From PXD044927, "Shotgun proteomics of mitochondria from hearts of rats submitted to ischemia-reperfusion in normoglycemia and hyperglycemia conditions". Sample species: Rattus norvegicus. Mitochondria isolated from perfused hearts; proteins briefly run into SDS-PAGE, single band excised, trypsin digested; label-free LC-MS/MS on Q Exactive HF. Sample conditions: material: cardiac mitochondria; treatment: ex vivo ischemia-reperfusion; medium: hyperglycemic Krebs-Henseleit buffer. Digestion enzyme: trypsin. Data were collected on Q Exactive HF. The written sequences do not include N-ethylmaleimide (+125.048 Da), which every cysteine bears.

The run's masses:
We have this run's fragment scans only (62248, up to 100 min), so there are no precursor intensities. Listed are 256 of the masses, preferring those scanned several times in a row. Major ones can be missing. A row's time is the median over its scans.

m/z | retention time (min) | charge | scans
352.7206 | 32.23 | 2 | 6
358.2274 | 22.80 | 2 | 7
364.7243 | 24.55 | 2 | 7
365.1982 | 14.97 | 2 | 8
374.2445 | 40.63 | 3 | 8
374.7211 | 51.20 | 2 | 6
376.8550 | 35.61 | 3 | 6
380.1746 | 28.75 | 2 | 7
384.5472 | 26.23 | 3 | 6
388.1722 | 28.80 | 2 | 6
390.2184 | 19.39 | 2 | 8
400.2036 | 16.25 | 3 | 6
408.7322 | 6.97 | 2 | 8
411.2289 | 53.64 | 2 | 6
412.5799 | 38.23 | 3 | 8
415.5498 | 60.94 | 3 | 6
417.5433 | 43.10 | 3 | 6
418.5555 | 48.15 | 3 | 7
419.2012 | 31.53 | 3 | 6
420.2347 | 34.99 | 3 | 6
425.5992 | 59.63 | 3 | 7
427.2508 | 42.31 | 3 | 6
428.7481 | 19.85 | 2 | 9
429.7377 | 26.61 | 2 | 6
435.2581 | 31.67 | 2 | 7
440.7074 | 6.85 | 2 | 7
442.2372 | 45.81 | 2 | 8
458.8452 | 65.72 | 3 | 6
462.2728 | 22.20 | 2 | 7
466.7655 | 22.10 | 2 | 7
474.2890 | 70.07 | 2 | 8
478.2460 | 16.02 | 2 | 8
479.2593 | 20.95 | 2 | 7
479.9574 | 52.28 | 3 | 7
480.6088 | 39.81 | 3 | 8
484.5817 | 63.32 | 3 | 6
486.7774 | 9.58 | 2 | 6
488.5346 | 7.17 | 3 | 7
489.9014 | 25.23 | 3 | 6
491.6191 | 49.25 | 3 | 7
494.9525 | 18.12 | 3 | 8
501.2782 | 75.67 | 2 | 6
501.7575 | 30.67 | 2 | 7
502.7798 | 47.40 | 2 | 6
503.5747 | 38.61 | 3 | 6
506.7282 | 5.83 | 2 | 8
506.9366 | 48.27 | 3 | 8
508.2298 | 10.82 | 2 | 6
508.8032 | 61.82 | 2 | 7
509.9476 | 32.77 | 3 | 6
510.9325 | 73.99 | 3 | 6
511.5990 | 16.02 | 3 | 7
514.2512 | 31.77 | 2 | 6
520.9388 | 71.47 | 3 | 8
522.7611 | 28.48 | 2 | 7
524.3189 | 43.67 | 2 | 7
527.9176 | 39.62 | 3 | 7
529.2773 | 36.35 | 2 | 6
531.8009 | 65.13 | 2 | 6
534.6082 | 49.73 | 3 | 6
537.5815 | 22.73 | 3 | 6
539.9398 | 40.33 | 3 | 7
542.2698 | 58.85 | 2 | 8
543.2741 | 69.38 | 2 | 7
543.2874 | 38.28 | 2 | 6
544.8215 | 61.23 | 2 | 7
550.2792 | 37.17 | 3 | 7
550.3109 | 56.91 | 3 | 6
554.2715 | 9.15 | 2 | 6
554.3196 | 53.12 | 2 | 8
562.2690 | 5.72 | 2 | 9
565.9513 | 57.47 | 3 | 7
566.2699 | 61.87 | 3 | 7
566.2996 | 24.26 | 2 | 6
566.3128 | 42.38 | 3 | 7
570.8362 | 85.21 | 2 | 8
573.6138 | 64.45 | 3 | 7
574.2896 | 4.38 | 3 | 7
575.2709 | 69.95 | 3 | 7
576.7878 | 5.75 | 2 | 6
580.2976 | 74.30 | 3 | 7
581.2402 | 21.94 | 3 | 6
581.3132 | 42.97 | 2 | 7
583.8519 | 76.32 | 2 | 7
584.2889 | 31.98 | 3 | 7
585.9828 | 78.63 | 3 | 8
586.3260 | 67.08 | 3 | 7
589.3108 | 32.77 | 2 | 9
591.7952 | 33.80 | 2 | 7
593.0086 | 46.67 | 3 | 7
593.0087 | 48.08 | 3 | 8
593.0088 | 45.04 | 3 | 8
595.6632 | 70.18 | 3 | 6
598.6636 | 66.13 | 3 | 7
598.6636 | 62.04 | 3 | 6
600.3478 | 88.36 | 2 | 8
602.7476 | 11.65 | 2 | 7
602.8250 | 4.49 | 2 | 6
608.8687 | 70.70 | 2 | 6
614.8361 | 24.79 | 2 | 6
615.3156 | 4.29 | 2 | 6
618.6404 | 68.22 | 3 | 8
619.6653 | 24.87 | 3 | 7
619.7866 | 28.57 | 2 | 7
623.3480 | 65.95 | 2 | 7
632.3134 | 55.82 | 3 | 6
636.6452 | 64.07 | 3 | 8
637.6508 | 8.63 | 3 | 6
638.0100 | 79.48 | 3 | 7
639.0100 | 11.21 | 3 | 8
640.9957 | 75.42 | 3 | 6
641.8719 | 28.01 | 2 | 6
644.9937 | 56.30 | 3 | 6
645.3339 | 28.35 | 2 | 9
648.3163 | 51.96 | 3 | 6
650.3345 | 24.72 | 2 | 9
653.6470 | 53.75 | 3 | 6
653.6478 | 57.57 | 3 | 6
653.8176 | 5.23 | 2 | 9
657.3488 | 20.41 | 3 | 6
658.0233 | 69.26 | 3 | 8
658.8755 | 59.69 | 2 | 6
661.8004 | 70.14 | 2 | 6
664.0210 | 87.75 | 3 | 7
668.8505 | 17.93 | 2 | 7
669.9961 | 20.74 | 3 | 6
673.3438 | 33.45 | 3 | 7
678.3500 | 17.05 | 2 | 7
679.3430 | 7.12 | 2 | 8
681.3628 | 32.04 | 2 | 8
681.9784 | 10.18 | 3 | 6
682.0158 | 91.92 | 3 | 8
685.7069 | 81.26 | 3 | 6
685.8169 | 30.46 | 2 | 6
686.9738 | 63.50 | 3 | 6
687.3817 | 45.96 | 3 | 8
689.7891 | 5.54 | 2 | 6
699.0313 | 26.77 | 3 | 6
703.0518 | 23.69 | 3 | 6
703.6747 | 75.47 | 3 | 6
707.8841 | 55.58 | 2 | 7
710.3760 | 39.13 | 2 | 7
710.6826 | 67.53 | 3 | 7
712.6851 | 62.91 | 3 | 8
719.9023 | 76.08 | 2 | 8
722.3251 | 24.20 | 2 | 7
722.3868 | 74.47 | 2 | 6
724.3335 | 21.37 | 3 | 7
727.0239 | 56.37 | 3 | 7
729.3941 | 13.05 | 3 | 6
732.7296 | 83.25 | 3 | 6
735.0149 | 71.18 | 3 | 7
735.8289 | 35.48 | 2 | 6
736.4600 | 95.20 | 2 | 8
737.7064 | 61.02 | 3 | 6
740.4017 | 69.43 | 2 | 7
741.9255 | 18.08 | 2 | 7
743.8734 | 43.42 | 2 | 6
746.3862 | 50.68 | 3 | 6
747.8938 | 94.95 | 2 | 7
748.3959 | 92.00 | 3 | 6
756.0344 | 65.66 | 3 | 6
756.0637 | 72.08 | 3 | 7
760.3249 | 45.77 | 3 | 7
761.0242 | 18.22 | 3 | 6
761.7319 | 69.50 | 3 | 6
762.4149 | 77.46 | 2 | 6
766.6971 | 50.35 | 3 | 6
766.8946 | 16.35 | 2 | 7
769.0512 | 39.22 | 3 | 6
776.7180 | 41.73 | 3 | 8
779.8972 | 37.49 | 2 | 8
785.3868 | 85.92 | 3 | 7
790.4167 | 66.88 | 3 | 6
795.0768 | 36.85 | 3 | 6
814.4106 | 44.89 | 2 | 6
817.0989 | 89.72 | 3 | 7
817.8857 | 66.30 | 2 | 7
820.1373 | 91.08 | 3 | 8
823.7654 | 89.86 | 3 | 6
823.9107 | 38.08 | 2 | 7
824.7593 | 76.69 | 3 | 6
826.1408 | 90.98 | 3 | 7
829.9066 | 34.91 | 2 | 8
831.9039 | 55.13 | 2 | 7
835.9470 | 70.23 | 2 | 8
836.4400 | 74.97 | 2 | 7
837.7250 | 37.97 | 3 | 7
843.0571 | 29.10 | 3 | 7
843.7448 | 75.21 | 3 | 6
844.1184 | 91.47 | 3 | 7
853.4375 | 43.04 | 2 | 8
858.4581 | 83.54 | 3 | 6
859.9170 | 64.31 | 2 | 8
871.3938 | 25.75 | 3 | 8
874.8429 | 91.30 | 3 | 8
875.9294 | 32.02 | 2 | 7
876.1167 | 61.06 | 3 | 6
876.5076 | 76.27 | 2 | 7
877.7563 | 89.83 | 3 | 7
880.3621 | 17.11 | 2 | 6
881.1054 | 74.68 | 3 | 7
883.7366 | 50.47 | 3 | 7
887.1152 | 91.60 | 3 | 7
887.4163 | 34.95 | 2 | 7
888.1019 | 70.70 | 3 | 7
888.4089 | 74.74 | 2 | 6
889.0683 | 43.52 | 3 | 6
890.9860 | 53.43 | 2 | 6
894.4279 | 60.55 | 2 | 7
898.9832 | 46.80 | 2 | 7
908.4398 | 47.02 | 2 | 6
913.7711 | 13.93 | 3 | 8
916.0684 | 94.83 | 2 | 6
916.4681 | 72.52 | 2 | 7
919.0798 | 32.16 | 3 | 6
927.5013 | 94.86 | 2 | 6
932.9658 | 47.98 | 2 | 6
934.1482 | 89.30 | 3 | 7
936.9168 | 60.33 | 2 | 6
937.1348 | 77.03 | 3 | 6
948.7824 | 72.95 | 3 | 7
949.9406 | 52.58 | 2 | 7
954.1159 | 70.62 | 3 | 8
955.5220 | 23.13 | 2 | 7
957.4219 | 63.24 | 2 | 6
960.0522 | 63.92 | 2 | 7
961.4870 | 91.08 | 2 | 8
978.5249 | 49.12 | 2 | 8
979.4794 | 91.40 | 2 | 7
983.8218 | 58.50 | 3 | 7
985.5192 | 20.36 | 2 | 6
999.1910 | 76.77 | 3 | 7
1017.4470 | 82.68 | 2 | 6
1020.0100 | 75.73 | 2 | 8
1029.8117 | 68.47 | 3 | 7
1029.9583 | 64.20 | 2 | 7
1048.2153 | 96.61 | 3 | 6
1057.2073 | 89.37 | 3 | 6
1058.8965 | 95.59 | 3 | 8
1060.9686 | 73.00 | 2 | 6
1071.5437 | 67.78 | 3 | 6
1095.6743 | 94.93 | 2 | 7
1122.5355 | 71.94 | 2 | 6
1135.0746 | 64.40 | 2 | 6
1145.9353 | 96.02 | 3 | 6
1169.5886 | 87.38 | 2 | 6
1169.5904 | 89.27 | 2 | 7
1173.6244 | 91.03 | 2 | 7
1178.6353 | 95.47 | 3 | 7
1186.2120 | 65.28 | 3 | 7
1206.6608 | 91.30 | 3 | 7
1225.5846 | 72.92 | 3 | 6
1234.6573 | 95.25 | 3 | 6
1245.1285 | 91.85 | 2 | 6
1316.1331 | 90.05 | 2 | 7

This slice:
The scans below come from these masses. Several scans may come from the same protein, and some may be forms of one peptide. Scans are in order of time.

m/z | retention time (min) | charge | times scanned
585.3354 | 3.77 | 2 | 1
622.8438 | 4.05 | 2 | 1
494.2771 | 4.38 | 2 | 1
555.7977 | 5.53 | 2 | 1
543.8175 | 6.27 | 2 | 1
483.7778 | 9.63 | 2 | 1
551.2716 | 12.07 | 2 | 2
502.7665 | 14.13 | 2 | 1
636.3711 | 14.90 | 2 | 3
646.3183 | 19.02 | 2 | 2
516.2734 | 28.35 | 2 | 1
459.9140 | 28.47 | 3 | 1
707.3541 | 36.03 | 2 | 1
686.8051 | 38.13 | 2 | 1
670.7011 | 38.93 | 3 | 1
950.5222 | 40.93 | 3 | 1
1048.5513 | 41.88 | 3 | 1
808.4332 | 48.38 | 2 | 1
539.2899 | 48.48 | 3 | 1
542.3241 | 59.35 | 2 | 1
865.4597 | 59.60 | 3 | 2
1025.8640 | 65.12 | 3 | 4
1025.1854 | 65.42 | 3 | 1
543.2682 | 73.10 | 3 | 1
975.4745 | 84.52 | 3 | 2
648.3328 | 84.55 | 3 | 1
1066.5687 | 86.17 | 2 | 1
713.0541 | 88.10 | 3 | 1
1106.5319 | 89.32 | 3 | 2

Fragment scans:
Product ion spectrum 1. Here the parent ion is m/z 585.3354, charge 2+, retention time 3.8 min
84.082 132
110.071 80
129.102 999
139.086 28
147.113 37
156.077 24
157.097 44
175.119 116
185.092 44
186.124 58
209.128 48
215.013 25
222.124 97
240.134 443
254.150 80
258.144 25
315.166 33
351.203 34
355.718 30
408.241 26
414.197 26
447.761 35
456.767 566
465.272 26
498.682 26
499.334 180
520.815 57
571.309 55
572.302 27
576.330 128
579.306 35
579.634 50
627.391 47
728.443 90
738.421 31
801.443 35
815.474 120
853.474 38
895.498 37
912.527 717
Fragment annotation:
912.527 → y8
456.767 → y8^2
240.134 → b2-H2O
499.334 → y4
84.082 → imm K-NH3
576.330 → p-H2O^2
815.474 → y7
175.119 → y1
728.443 → y6
520.815 → y9^2
627.391 → y5
157.097 → internal-PS-CO
185.092 → internal-PS
895.498 → y8-NH3
447.761 → y8-H2O^2
355.718 → y6-H2O^2
414.197 → internal-PSTQ
408.241 → y7^2
258.144 → b2
Ranking: {"EKPSTQPVKR": "99%"}
From: Dystrophin (Dmd, P11530)

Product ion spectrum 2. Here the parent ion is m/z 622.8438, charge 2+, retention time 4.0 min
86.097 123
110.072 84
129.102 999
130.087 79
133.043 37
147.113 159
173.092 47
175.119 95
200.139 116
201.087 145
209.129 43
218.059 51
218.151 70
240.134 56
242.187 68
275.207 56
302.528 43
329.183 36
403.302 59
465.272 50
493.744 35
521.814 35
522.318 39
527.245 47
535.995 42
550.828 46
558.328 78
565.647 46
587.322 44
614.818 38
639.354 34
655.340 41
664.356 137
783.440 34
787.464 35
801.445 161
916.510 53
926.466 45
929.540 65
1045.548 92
Fragment annotation:
129.102 → y1-H2O
147.113 → y1
86.097 → imm L/I
200.139 → b2
1045.548 → y9
130.087 → y1-NH3
218.151 → y2
916.510 → y8
587.322 → y10^2
329.183 → b3
787.464 → y7
Ranking: {"AKEEALQKEAK": "99%"}
From: Dystrophin (Dmd, P11530)

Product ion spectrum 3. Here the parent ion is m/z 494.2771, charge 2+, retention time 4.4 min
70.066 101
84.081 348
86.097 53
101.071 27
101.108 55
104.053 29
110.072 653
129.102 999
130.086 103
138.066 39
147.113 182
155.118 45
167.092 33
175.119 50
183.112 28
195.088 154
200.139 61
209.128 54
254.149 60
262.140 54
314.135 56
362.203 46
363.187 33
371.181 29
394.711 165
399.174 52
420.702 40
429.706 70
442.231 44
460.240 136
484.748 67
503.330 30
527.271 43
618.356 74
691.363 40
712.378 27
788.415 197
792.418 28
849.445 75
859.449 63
Fragment annotation:
129.102 → y1-H2O
84.081 → imm K-NH3
788.415 → y7
147.113 → y1
394.711 → y7^2
130.086 → y1-NH3
70.066 → imm P
859.449 → y8
200.139 → b2
314.135 → internal-PSE
101.108 → a1
86.097 → imm L/I
362.203 → y3
691.363 → y6
183.112 → b2-NH3
101.071 → imm Q
Ranking: {"KAPSEISQK": "99%"}
From: Dystrophin (Dmd, P11530)
Likely interfering peptide: HGGFKPTDK (2+), giving b2 195.088, y2 262.140, y3 363.187, y4 460.240, b5 527.271, y8 849.445

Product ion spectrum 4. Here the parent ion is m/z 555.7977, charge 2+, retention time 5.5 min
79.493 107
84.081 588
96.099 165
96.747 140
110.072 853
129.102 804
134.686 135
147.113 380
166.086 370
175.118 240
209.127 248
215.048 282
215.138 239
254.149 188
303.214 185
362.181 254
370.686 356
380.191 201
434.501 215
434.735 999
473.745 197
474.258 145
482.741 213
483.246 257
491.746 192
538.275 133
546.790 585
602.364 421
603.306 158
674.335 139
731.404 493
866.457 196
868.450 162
Fragment annotation:
434.735 → y7^2
110.072 → imm H
129.102 → y1-H2O
84.081 → imm K-NH3
546.790 → p-H2O^2
731.404 → y6
602.364 → y5
147.113 → y1
483.246 → b8^2 iso1
362.181 → b3-H2O
215.138 → a2
482.741 → b8^2
380.191 → b3
473.745 → b8-H2O^2
303.214 → y2
Ranking: {"ELHEEAVRK": "99%"}
From: Dystrophin (Dmd, P11530)

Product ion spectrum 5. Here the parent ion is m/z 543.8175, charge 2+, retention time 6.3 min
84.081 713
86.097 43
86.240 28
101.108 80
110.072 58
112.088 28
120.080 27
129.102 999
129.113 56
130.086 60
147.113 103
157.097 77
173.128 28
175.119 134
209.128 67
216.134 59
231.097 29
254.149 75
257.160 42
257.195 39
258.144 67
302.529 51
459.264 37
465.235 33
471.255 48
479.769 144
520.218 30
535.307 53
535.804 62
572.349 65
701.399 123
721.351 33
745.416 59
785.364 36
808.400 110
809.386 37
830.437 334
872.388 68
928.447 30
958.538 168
Fragment annotation:
84.081 → imm K-NH3
830.437 → y7
958.538 → y8
479.769 → y8^2
175.119 → y1
701.399 → y6
101.108 → a1
258.144 → b4^2
572.349 → y5
535.804 → p-NH3^2 iso1
129.113 → imm R
535.307 → p-NH3^2
471.255 → y8-NH3^2
86.097 → imm L/I
257.160 → y2-NH3
257.195 → b2
459.264 → y4
112.088 → imm R-NH3
Ranking: {"KKEELNAVR": "99%"}
From: Dystrophin (Dmd, P11530)

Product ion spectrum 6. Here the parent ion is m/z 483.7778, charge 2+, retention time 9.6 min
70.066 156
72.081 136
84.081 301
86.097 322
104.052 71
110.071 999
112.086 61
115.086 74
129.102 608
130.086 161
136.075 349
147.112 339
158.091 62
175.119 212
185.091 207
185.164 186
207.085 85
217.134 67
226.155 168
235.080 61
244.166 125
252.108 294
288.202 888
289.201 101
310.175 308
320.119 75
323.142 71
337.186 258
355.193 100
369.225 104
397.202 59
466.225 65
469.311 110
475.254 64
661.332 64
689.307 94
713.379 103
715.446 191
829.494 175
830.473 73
Fragment annotation:
110.071 → imm H
288.202 → y2
86.097 → imm L/I
84.081 → imm K-NH3
252.108 → b2
175.119 → y1
715.446 → y6
829.494 → y7
323.142 → b3
661.332 → b6-H2O
158.091 → y1-NH3
112.086 → imm R-NH3
235.080 → b2-NH3
Ranking: {"HNALKDLR": "99%"}
From: Dystrophin (Dmd, P11530)

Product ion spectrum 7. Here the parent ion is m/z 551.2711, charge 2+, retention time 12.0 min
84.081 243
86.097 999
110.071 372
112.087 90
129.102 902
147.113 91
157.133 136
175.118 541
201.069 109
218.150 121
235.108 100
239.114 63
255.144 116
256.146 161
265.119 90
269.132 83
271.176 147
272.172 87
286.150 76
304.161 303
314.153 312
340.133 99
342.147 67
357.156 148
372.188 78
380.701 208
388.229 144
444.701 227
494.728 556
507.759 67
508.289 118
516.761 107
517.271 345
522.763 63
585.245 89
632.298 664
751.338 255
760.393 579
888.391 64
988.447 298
Fragment annotation:
86.097 → imm L/I
632.298 → y5
760.393 → y6
494.728 → y7^2
175.118 → y1
517.271 → y4
314.153 → a2
988.447 → y7
84.081 → imm K-NH3
380.701 → y6^2
357.156 → internal-CK
388.229 → y3
112.087 → imm R-NH3
372.188 → y6-NH3^2
342.147 → b2
Ranking: {"ICKDEVNR": "99%"}
From: Dystrophin (Dmd, P11530)

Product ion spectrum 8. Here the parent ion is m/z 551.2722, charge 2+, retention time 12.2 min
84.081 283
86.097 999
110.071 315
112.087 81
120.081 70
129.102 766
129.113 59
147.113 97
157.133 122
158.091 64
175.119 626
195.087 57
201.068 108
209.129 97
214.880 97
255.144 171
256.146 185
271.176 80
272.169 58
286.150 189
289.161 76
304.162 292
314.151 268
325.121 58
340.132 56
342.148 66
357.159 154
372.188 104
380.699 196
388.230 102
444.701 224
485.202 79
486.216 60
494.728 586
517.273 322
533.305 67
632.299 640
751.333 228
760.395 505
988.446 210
The same precursor as scan 7 and at about the same time. The peaks in common include scan 7's y1, y3, y4, y5, y6, y6^2, y7 and y7^2.
Fragment annotation:
86.097 → imm L/I
632.299 → y5
175.119 → y1
494.728 → y7^2
760.395 → y6
517.273 → y4
84.081 → imm K-NH3
314.151 → a2
988.446 → y7
380.699 → y6^2
357.159 → internal-CK
372.188 → y6-NH3^2
388.230 → y3
112.087 → imm R-NH3
289.161 → y2
342.148 → b2
158.091 → y1-NH3
486.216 → y7-NH3^2
129.113 → imm R
Ranking: {"ICKDEVNR": "99%"}
From: Dystrophin (Dmd, P11530)

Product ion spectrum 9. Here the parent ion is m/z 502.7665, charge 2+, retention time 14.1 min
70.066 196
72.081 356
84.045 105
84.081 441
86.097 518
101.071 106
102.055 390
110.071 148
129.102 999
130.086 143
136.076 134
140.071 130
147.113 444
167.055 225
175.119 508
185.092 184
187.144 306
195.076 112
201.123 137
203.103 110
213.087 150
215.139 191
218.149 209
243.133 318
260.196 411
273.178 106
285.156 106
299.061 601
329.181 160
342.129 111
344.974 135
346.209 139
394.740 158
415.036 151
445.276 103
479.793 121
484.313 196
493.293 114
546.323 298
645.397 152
Fragment annotation:
129.102 → y1-H2O
147.113 → y1
84.081 → imm K-NH3
102.055 → a1
72.081 → imm V
546.323 → y5
218.149 → y2
329.181 → y3-NH3
645.397 → y6
213.087 → b2-H2O
130.086 → y1-NH3
346.209 → y3
201.123 → y2-NH3
342.129 → b3-H2O
203.103 → a2
101.071 → imm Q
84.045 → imm E-H2O
445.276 → y4
Ranking: {"ETEVTVQAK": "99%"}
From: Dystrophin (Dmd, P11530)

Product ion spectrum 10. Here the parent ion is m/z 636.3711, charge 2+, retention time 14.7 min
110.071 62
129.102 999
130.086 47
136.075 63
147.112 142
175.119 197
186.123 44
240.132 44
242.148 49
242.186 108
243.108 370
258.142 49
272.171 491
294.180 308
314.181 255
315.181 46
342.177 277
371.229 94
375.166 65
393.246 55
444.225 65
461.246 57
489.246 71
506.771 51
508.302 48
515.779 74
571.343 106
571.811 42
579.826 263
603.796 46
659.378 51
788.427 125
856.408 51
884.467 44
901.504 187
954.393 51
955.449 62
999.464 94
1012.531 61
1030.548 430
Fragment annotation:
129.102 → y1-H2O
1030.548 → y8
579.826 → y9^2
901.504 → y7
147.112 → y1
788.427 → y6
242.186 → b2
371.229 → b3
515.779 → y8^2
1012.531 → y8-H2O
506.771 → y8-H2O^2
258.142 → y2-NH3
130.086 → y1-NH3
Ranking: {"IKEIDRELQK": "98%"}
From: Dystrophin (Dmd, P11530)

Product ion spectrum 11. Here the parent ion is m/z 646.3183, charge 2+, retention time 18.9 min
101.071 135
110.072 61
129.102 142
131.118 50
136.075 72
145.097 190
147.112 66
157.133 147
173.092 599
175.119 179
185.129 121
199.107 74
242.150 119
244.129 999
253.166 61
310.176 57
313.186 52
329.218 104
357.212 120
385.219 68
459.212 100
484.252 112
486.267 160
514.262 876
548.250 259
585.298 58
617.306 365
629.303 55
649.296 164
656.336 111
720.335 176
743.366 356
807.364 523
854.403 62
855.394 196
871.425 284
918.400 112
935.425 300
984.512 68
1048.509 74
Fragment annotation:
244.129 → b3
173.092 → b2
807.364 → y7
743.366 → y7-CH4SO
935.425 → y8
871.425 → y8-CH4SO
548.250 → y4
145.097 → a2
175.119 → y1
720.335 → y6
649.296 → y5
157.133 → internal-AL-CO
101.071 → imm Q
185.129 → internal-AL
357.212 → b4
242.150 → internal-LQ
918.400 → y8-NH3
484.252 → y4-CH4SO
656.336 → y6-CH4SO
329.218 → a4
459.212 → y8-H2O^2
1048.509 → y9
199.107 → internal-TP
984.512 → y9-CH4SO
585.298 → y5-CH4SO
313.186 → internal-ALQ
Ranking: {"TAALQSATPM[Oxidation]ER": "99%"}
From: Dystrophin (Dmd, P11530)

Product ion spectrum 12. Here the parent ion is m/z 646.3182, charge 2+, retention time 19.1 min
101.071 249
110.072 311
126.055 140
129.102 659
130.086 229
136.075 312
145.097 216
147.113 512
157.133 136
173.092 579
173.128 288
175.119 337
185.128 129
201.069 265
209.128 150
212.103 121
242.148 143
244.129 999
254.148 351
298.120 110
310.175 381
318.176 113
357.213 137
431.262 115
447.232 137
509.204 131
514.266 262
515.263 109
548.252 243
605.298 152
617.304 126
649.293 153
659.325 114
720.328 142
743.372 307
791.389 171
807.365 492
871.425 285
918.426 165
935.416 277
Same precursor as scan 11 and at about the same time. The peaks in common include that scan's b3, b4, y1, y4, y5, y6, y7 and y8.
Fragment annotation:
244.129 → b3
173.092 → b2
807.365 → y7
175.119 → y1
743.372 → y7-CH4SO
871.425 → y8-CH4SO
935.416 → y8
101.071 → imm Q
548.252 → y4
145.097 → a2
649.293 → y5
720.328 → y6
357.213 → b4
Ranking: {"TAALQSATPM[Oxidation]ER": "99%"}
From: Dystrophin (Dmd, P11530)

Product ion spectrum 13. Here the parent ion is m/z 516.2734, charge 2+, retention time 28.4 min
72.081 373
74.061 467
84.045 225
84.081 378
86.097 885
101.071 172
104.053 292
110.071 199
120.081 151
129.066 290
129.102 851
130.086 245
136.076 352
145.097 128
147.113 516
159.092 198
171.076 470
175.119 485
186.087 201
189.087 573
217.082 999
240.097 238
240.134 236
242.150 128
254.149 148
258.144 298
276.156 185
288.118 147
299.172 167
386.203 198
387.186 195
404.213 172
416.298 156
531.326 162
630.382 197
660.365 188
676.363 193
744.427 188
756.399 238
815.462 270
Fragment annotation:
217.082 → b2
86.097 → imm L/I
129.102 → y1-H2O
189.087 → a2
147.113 → y1
74.061 → a1
84.081 → imm K-NH3
258.144 → y2-H2O
815.462 → y7
130.086 → y1-NH3
756.399 → b7
84.045 → imm E-H2O
186.087 → internal-AN
386.203 → y3-H2O
630.382 → y5
387.186 → y3-NH3
744.427 → y6
276.156 → y2
101.071 → imm Q
404.213 → y3
299.172 → internal-ANI
288.118 → b3
242.150 → internal-LQ
Ranking: {"TDANILQEK": "99%"}
From: Dystrophin (Dmd, P11530)

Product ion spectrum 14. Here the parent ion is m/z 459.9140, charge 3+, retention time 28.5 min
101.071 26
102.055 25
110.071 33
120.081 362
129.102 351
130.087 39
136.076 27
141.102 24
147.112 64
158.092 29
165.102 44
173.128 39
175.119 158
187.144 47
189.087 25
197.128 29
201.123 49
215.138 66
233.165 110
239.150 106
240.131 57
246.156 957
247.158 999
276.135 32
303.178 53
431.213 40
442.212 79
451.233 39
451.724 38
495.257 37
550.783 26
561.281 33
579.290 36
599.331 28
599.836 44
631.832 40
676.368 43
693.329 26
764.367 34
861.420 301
Fragment annotation:
120.081 → imm F
861.420 → y7
175.119 → y1
233.165 → a2
303.178 → y2
431.213 → y7^2
495.257 → y8^2
579.290 → y4
764.367 → y6
561.281 → y4-H2O
158.092 → y1-NH3
550.783 → y9-NH3^2
693.329 → y5
101.071 → imm Q
102.055 → imm E
Ranking: {"LFQKPANFEQR": "99%"}
From: Dystrophin (Dmd, P11530) (or a close relative)

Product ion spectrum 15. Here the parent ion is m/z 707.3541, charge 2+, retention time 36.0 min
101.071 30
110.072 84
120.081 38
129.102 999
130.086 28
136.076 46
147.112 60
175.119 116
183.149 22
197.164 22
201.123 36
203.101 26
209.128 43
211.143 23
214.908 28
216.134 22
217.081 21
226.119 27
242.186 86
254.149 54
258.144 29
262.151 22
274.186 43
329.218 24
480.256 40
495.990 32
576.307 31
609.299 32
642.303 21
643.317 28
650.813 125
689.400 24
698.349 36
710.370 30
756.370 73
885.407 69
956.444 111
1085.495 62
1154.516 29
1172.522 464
Fragment annotation:
1172.522 → y10
650.813 → y11^2
175.119 → y1
956.444 → y8
242.186 → b2
756.370 → y6
885.407 → y7
1085.495 → y9
480.256 → y4
120.081 → imm F
698.349 → p-H2O^2
609.299 → y5
1154.516 → y10-H2O
329.218 → b3
216.134 → internal-KS
262.151 → y2
217.081 → internal-SE
642.303 → y11-NH3^2
Ranking: {"IKSEAEFEFASR": "99%"}
From: Dystrophin (Dmd, P11530)

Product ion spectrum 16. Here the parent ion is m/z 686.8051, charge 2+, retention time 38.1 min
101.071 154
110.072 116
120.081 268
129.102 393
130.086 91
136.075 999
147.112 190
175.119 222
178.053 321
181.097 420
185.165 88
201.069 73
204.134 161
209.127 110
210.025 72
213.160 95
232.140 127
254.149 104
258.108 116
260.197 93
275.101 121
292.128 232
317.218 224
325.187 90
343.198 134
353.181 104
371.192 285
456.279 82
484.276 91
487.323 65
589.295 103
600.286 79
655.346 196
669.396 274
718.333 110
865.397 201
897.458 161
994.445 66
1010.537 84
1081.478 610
Fragment annotation:
136.075 → imm Y
1081.478 → y9
120.081 → imm F
292.128 → b2
175.119 → y1
865.397 → y7
101.071 → imm Q
232.140 → y2
275.101 → b2-NH3
718.333 → y6
589.295 → y5
994.445 → y8
Ranking: {"YQSEFEEVEGR": "99%"}
From: Dystrophin (Dmd, P11530)

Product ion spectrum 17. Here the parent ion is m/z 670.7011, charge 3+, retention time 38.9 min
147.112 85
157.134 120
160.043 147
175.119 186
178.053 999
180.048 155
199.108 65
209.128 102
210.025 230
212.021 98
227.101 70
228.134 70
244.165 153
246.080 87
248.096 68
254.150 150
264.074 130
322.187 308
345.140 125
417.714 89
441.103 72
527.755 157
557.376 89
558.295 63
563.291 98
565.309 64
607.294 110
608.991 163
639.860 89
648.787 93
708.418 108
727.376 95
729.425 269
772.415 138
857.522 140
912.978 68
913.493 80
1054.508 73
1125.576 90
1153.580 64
Fragment annotation:
322.187 → y2
175.119 → y1
608.991 → y15^3
157.134 → a2
727.376 → y12-NH3^2
912.978 → y15^2
565.309 → y4
Ranking: {"ALPEKQGELEVHIKDFR via the M+1 peak": "75%"}
From: Dystrophin (Dmd, P11530), if the peptide is right

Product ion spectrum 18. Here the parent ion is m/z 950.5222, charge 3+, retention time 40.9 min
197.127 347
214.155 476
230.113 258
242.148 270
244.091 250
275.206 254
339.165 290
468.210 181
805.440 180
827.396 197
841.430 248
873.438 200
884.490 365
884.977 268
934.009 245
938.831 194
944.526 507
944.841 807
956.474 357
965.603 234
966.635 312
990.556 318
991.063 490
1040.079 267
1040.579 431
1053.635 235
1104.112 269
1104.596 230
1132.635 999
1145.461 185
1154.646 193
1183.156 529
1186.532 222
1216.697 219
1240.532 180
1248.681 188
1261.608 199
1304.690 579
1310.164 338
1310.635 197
Fragment annotation:
1132.635 → y21^2
944.841 → p-NH3^3
1304.690 → y24^2
1183.156 → y22^2
944.526 → p-H2O^3
991.063 → y17^2 iso1
214.155 → a2
1040.579 → y18^2 iso1
884.490 → y15^2
990.556 → y17^2
339.165 → b3-NH3
242.148 → b2
1104.112 → y20^2
1040.079 → y18^2
275.206 → y2
244.091 → internal-NE
934.009 → y16^2
468.210 → b4-NH3
805.440 → y13^2
Ranking: {"QLNETGGAVLVSAPIRPEEQDKLEKK": "90%"}
From: Dystrophin (Dmd, P11530)

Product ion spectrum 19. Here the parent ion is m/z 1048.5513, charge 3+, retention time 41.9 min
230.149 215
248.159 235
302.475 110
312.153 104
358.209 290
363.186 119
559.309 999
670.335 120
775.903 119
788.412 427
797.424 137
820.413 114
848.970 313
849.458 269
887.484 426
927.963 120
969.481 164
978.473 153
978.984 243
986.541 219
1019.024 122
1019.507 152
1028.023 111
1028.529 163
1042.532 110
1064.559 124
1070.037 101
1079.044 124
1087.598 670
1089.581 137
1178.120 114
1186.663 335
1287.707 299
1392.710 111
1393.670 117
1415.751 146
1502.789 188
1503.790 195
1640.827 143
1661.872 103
Fragment annotation:
559.309 → y5
1087.598 → y10
788.412 → y7
887.484 → y8
1186.663 → y11
1287.707 → y12
358.209 → b3
248.159 → y2
986.541 → y9
230.149 → b2
1503.790 → y14 iso1
1502.789 → y14
969.481 → b20-H2O^2
1028.529 → b21^2 iso1
1019.507 → b21-NH3^2
1415.751 → y13
797.424 → b7
1019.024 → b21-H2O^2
927.963 → b19^2
670.335 → y6-NH3
363.186 → y3
775.903 → b16-H2O^2
820.413 → b17^2
1028.023 → b21^2
1392.710 → y28^2
312.153 → internal-PVD
1070.037 → b22-NH3^2
Ranking: {"TKQPDRAPGLSTTGASASQTVTVVTQPVDTK via the M+2 peak": "90%"}
From: Dystrophin (Dmd, P11530)

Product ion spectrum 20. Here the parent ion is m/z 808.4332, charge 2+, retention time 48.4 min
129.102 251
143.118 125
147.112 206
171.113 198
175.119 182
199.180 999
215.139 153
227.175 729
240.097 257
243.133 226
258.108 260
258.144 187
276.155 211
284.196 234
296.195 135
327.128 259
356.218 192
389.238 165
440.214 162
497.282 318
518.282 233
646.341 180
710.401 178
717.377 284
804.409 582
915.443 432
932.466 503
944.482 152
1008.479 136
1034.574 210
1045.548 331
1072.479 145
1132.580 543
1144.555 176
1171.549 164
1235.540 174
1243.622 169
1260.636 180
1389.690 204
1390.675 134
Fragment annotation:
199.180 → a2
227.175 → b2
804.409 → y7
1132.580 → y10
932.466 → y8
915.443 → y8-NH3
1045.548 → y9
717.377 → y6
258.108 → internal-EQ
240.097 → internal-EQ-H2O
129.102 → y1-H2O
518.282 → y4
243.133 → internal-LE
276.155 → y2
147.112 → y1
1389.690 → y12
356.218 → b3
258.144 → y2-H2O
1260.636 → y11
646.341 → y5
1243.622 → y11-NH3
389.238 → y3
215.139 → internal-LE-CO
Ranking: {"LLEQSIQSAQEIEK": "99%"}
From: Dystrophin (Dmd, P11530)
Likely interfering peptide: VALVYGQM[Oxidation]NEPPGAR (2+), giving b2 171.113, y1 175.119, b3 284.196, y5 497.282, y10 1072.479, y11 1235.540

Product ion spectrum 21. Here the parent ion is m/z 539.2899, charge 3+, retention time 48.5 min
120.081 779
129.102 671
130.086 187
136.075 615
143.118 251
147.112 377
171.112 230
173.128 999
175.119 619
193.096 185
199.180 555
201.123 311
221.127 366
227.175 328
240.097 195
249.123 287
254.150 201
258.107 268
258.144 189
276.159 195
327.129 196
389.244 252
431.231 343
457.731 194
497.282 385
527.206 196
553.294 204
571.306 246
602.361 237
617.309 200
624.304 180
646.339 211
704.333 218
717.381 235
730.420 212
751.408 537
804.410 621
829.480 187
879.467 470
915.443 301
Same neutral mass as scan 20, at another charge and at about the same time. The peaks in common include scan 20's b2, y1, y2, y3, y5, y6 and y7.
Fragment annotation:
129.102 → y1-H2O
804.410 → y7
199.180 → a2
147.112 → y1
227.175 → b2
915.443 → y8-NH3
389.244 → y3
571.306 → b5
717.381 → y6
646.339 → y5
553.294 → b5-H2O
276.159 → y2
457.731 → y8-H2O^2
258.144 → y2-H2O
130.086 → y1-NH3
Ranking: {"LLEQSIQSAQEIEK": "99%"}
From: Dystrophin (Dmd, P11530)

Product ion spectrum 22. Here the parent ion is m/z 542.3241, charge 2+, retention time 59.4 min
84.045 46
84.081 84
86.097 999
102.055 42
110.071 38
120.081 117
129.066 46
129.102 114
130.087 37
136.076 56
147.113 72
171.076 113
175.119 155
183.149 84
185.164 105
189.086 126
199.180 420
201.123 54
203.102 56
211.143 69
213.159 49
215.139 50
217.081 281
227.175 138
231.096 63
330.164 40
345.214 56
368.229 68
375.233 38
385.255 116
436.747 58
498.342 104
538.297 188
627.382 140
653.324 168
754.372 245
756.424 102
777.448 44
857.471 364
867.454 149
Fragment annotation:
86.097 → imm L/I
199.180 → a2
857.471 → y7
175.119 → y1
627.382 → y5
227.175 → b2
385.255 → y3
498.342 → y4
756.424 → y6
183.149 → internal-LP-CO
211.143 → internal-LP
368.229 → y3-NH3
231.096 → internal-TE
203.102 → internal-TE-CO
215.139 → internal-LT
84.045 → imm E-H2O
102.055 → imm E
Ranking: {"LLTEELPLR": "99%"}
From: Dystrophin (Dmd, P11530)
Likely interfering peptide: TDLTDYLSR (2+), giving b2 217.081, b3 330.164, y3 375.233, y4 538.297, y5 653.324, y6 754.372, y7 867.454

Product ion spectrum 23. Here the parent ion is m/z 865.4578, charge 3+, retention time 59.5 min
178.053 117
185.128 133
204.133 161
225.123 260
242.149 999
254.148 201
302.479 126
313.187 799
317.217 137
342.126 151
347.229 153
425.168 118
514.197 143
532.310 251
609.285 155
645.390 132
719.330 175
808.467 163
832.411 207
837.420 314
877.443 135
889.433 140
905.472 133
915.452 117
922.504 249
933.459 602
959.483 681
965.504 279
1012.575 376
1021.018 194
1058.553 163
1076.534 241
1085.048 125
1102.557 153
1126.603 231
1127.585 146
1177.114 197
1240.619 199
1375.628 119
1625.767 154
Fragment annotation:
242.149 → b2
313.187 → b3
225.123 → b2-NH3
532.310 → y5
922.504 → y8
1076.534 → y19-NH3^2
1126.603 → y10
1240.619 → y11
1177.114 → y21^2
1021.018 → y18^2
808.467 → y7
1625.767 → y14
347.229 → y3
877.443 → y15^2
185.128 → internal-AL
905.472 → y8-NH3
645.390 → y6
1085.048 → y19^2
Ranking: {"LQALQSSLKEQQNGFNYLNATVK": "99%"}
From: Dystrophin (Dmd, P11530)

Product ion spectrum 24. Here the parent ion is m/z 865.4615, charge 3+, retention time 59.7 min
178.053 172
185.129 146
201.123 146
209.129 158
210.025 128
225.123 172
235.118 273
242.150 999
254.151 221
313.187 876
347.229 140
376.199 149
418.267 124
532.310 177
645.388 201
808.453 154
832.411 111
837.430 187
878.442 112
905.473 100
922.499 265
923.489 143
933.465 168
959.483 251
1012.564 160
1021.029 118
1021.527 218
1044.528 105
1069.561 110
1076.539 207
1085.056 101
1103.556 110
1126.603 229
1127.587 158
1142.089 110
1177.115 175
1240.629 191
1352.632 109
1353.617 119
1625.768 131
The same precursor as scan 23 and at about the same time. The peaks in common include scan 23's y7, y8, y10, y11, y14, y18^2, y19^2 and y21^2.
Fragment annotation:
242.150 → b2
313.187 → b3
922.499 → y8
1126.603 → y10
1021.527 → y18^2 iso1
1076.539 → y19-NH3^2
645.388 → y6
1240.629 → y11
532.310 → y5
1177.115 → y21^2
225.123 → b2-NH3
808.453 → y7
201.123 → y4-NH3^2
185.129 → internal-AL
347.229 → y3
1625.768 → y14
418.267 → y4
1021.029 → y18^2
1069.561 → y9
1085.056 → y19^2
905.473 → y8-NH3
Ranking: {"LQALQSSLKEQQNGFNYLNATVK": "99%"}
From: Dystrophin (Dmd, P11530)

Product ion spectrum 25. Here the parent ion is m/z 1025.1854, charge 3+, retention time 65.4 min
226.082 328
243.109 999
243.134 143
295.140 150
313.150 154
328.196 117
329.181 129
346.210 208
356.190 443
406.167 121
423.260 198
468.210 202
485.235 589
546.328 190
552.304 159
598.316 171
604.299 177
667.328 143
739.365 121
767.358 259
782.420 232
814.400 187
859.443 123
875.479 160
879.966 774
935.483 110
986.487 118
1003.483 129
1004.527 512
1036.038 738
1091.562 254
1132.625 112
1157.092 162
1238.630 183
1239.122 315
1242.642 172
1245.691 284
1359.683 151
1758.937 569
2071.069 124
Fragment annotation:
243.109 → b2
879.966 → y16^2
1036.038 → y19^2
485.235 → b4
1758.937 → y16
1004.527 → y9
356.190 → b3
226.082 → b2-NH3
1239.122 → y22^2 iso1
1245.691 → y11
1091.562 → y20-NH3^2
346.210 → y3
468.210 → b4-NH3
546.328 → y5
1238.630 → y22^2
598.316 → b5
1157.092 → y21^2
875.479 → y8
313.150 → internal-QPS
1359.683 → y24^2
295.140 → internal-QPS-H2O
243.134 → internal-LE
1003.483 → b8
329.181 → y3-NH3
2071.069 → y19
328.196 → a3
1132.625 → y10
935.483 → y17-NH3^2
Ranking: {"NQLEIYNQPSQPGPFDLKETEVTVQAK": "99%"}
From: Dystrophin (Dmd, P11530)

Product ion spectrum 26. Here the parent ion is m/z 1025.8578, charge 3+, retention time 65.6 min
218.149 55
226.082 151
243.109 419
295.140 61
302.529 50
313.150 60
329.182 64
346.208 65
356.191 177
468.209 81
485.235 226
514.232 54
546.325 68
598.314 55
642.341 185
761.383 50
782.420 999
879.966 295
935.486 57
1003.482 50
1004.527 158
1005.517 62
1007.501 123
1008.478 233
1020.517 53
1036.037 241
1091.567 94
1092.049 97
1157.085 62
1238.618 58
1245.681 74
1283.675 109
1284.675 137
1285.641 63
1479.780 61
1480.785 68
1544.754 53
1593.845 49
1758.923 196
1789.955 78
Fragment annotation:
243.109 → b2
879.966 → y16^2
1036.037 → y19^2
485.235 → b4
1758.923 → y16
356.191 → b3
1004.527 → y9
226.082 → b2-NH3
468.209 → b4-NH3
546.325 → y5
346.208 → y3
329.182 → y3-NH3
1157.085 → y21^2
295.140 → internal-QPS-H2O
313.150 → internal-QPS
1238.618 → y22^2
935.486 → y17-NH3^2
218.149 → y2
598.314 → b5
514.232 → internal-PGPFD
761.383 → b6
1003.482 → b8
Ranking: {"NQLEIYNQPSQPGPFDLKETEVTVQAK via the M+2 peak": "90%"}
From: Dystrophin (Dmd, P11530)

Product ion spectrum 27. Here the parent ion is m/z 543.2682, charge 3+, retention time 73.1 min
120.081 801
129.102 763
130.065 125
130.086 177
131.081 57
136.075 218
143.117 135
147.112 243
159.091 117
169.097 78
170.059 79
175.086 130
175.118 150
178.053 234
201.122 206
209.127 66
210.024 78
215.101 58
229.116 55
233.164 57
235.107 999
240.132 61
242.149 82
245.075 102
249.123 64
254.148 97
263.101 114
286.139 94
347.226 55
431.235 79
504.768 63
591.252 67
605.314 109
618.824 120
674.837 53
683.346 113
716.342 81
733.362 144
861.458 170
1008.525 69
Fragment annotation:
235.107 → a2
120.081 → imm F
129.102 → y1-H2O
147.112 → y1
201.122 → internal-SL
130.086 → y1-NH3
861.458 → y7
733.362 → y6
618.824 → y10^2
263.101 → b2
683.346 → y11^2
605.314 → y5
245.075 → internal-ED
716.342 → y6-NH3
431.235 → y7^2
1008.525 → y8
504.768 → y8^2
229.116 → internal-DL
347.226 → y3
674.837 → y11-NH3^2
Ranking: {"DFEDLFKQEESLK": "99%"}
From: Dystrophin (Dmd, P11530)

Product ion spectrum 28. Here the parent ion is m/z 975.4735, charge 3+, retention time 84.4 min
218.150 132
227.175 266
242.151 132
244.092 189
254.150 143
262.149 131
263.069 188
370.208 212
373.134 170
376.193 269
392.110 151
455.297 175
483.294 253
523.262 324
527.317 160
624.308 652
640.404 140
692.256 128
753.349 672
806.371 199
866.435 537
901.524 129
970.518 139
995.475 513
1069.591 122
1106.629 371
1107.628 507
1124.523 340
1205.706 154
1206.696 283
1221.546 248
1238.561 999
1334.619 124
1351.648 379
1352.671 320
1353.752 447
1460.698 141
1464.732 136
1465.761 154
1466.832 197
Fragment annotation:
1238.561 → y10
753.349 → y6
624.308 → y5
866.435 → y7
995.475 → y8
1351.648 → y11
1124.523 → y9
523.262 → y4
376.193 → y3
227.175 → b2
1221.546 → y10-NH3
244.092 → internal-NE
263.069 → internal-M[Oxidation]D
373.134 → internal-NEE
527.317 → b5
392.110 → internal-M[Oxidation]DE
1460.698 → b14
640.404 → b6
970.518 → b10
1464.732 → y12
262.149 → y2
1334.619 → y11-NH3
1069.591 → b11
Ranking: {"LLAQTLTDGGVM[Oxidation]DELINEELETFNSR": "99%"}
From: Dystrophin (Dmd, P11530)

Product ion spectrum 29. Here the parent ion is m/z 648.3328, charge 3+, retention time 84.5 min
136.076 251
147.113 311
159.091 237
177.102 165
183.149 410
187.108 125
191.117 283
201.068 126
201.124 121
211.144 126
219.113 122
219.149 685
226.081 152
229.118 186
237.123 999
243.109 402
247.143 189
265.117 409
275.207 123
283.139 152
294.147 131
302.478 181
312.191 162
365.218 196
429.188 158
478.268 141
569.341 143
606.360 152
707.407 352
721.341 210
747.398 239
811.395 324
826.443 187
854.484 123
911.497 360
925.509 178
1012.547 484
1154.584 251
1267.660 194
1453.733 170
Fragment annotation:
219.149 → a2
147.113 → y1
1154.584 → y9
159.091 → imm W
1267.660 → y10
247.143 → b2
826.443 → y6
925.509 → y7
1453.733 → y11
429.188 → internal-NQW
569.341 → y4
275.207 → y2
Ranking: {"VFNQWLNDVEQFFKK via the M+1 peak": "90%", "VFN[Deamidated]QWLNDVEQFFKK": "5%"}
From: Dystrophin (Dmd, P11530)

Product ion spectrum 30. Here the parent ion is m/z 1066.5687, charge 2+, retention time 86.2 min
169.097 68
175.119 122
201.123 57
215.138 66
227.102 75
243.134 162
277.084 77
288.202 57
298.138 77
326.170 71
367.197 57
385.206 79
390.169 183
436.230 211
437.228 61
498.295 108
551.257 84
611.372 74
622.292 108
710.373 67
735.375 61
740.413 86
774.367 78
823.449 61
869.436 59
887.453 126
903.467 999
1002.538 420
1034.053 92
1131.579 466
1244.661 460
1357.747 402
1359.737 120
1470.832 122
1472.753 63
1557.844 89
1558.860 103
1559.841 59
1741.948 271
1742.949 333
Fragment annotation:
903.467 → y8
1131.579 → y10
1244.661 → y11
1002.538 → y9
1357.747 → y12
1742.949 → y16 iso1
1741.948 → y16
436.230 → y3
390.169 → b3
243.134 → b2
887.453 → b8
175.119 → y1
1470.832 → y13
622.292 → y5
498.295 → internal-PSSLL
1034.053 → p-CH4SO^2
551.257 → y4
385.206 → internal-PSSL
774.367 → b7
277.084 → internal-EM[Oxidation]
611.372 → internal-PSSLLL
326.170 → b3-CH4SO
169.097 → internal-PA
710.373 → b7-CH4SO
215.138 → a2
735.375 → y6
869.436 → b8-H2O
201.123 → internal-SL
Ranking: {"LEM[Oxidation]PSSLLLEVPALADFNR via the M+1 peak": "99%"}
From: Dystrophin (Dmd, P11530)

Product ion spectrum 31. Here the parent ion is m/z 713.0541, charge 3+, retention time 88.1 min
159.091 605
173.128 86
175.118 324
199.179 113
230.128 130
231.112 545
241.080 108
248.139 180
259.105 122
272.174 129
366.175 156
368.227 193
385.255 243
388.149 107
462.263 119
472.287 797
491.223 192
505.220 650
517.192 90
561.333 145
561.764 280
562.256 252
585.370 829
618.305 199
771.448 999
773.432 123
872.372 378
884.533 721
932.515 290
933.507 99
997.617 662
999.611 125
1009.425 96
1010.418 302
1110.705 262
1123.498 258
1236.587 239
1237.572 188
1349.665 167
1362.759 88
Fragment annotation:
771.448 → y6
585.370 → y5
472.287 → y4
884.533 → y7
997.617 → y8
505.220 → b8-H2O^2
159.091 → imm W
872.372 → b7-H2O
175.118 → y1
1010.418 → b8-NH3
561.764 → b9-H2O^2
1110.705 → y9
1123.498 → b9-NH3
562.256 → b9-NH3^2
385.255 → y3
1236.587 → b10-NH3
618.305 → b10-H2O^2
368.227 → y3-NH3
248.139 → a2
1349.665 → b11-NH3
366.175 → internal-LDH
259.105 → b2-NH3
388.149 → b3-NH3
517.192 → b4-NH3
Ranking: {"QFEEQLDHLLLWLSPIR": "99%"}
From: Dystrophin (Dmd, P11530)

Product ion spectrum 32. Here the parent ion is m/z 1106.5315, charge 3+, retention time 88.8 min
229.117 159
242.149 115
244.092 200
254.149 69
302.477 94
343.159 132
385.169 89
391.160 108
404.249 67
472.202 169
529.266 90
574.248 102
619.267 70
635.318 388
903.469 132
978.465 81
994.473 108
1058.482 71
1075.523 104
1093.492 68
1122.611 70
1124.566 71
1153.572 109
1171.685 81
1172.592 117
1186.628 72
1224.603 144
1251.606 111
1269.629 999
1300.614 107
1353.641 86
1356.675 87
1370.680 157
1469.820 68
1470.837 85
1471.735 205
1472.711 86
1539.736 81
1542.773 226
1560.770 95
Fragment annotation:
1269.629 → y11
635.318 → y11^2
1542.773 → y14
1471.735 → y13
244.092 → internal-NE
472.202 → b4
229.117 → b2
1370.680 → y12
343.159 → b3
903.469 → y7
1172.592 → y10
242.149 → internal-QL
1251.606 → y11-H2O
391.160 → internal-NEF
1300.614 → y23^2
1075.523 → y9
529.266 → y9-H2O^2
1353.641 → y12-NH3
978.465 → y18^2
1058.482 → y9-NH3
619.267 → b5
404.249 → y3
Ranking: {"DLNEFVSWLEEADNIATTPPGDEEQLKEK": "99%"}
From: Dystrophin (Dmd, P11530)

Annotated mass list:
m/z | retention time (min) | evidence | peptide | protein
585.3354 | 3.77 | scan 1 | EKPSTQPVKR | Dmd
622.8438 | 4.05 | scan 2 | AKEEALQKEAK | Dmd
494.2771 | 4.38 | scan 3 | KAPSEISQK | Dmd
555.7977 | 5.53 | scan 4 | ELHEEAVRK | Dmd
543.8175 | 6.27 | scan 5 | KKEELNAVR | Dmd
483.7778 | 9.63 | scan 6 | HNALKDLR | Dmd
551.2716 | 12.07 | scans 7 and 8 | ICKDEVNR | Dmd
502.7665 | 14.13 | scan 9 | ETEVTVQAK | Dmd
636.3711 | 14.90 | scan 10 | IKEIDRELQK | Dmd
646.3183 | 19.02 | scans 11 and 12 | TAALQSATPM[Oxidation]ER | Dmd
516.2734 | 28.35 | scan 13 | TDANILQEK | Dmd
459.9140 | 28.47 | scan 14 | LFQKPANFEQR | Dmd (or a close relative)
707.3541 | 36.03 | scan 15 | IKSEAEFEFASR | Dmd
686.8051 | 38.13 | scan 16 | YQSEFEEVEGR | Dmd
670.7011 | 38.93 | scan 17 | ALPEKQGELEVHIKDFR via the M+1 peak (uncertain) | Dmd, if the peptide is right
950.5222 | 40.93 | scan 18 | QLNETGGAVLVSAPIRPEEQDKLEKK | Dmd
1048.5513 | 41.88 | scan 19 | TKQPDRAPGLSTTGASASQTVTVVTQPVDTK via the M+2 peak | Dmd
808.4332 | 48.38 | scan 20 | LLEQSIQSAQEIEK | Dmd
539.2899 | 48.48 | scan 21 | LLEQSIQSAQEIEK | Dmd
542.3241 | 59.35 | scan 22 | LLTEELPLR | Dmd
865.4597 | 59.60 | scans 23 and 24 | LQALQSSLKEQQNGFNYLNATVK | Dmd
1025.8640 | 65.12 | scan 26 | NQLEIYNQPSQPGPFDLKETEVTVQAK via the M+2 peak | Dmd
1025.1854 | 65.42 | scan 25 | NQLEIYNQPSQPGPFDLKETEVTVQAK | Dmd
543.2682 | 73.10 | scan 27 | DFEDLFKQEESLK | Dmd
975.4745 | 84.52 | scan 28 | LLAQTLTDGGVM[Oxidation]DELINEELETFNSR | Dmd
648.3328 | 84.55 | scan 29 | VFNQWLNDVEQFFKK via the M+1 peak | Dmd
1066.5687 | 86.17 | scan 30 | LEM[Oxidation]PSSLLLEVPALADFNR via the M+1 peak | Dmd
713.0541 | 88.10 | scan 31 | QFEEQLDHLLLWLSPIR | Dmd
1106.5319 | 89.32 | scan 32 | DLNEFVSWLEEADNIATTPPGDEEQLKEK | Dmd

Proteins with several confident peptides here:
- Scans 1, 2, 3, 4, 5, 6, 7, 8, 9, 10, 11, 12, 13, 14, 15, 16, 18, 19, 20, 21, 22, 23, 24, 25, 26, 27, 28, 29, 30, 31 and 32: 26 peptides of Dystrophin (Dmd, P11530). These scans cover residues 873-880, 983-1005, 1010-1029, 1116-1127, 1204-1214, 1326-1351, 1354-1362, 1365-1378, 1461-1471, 1859-1866, 1913-1931, 2028-2040, 2061-2072, 2116-2130, 2177-2185, 2220-2248, 2254-2262, 2268-2293, 2324-2367, 2384-2393, 2414-2444 and 2451-2469 of its 3677 residues. 1 of the peptides could also come from a close relative. Scan 17 may belong here too.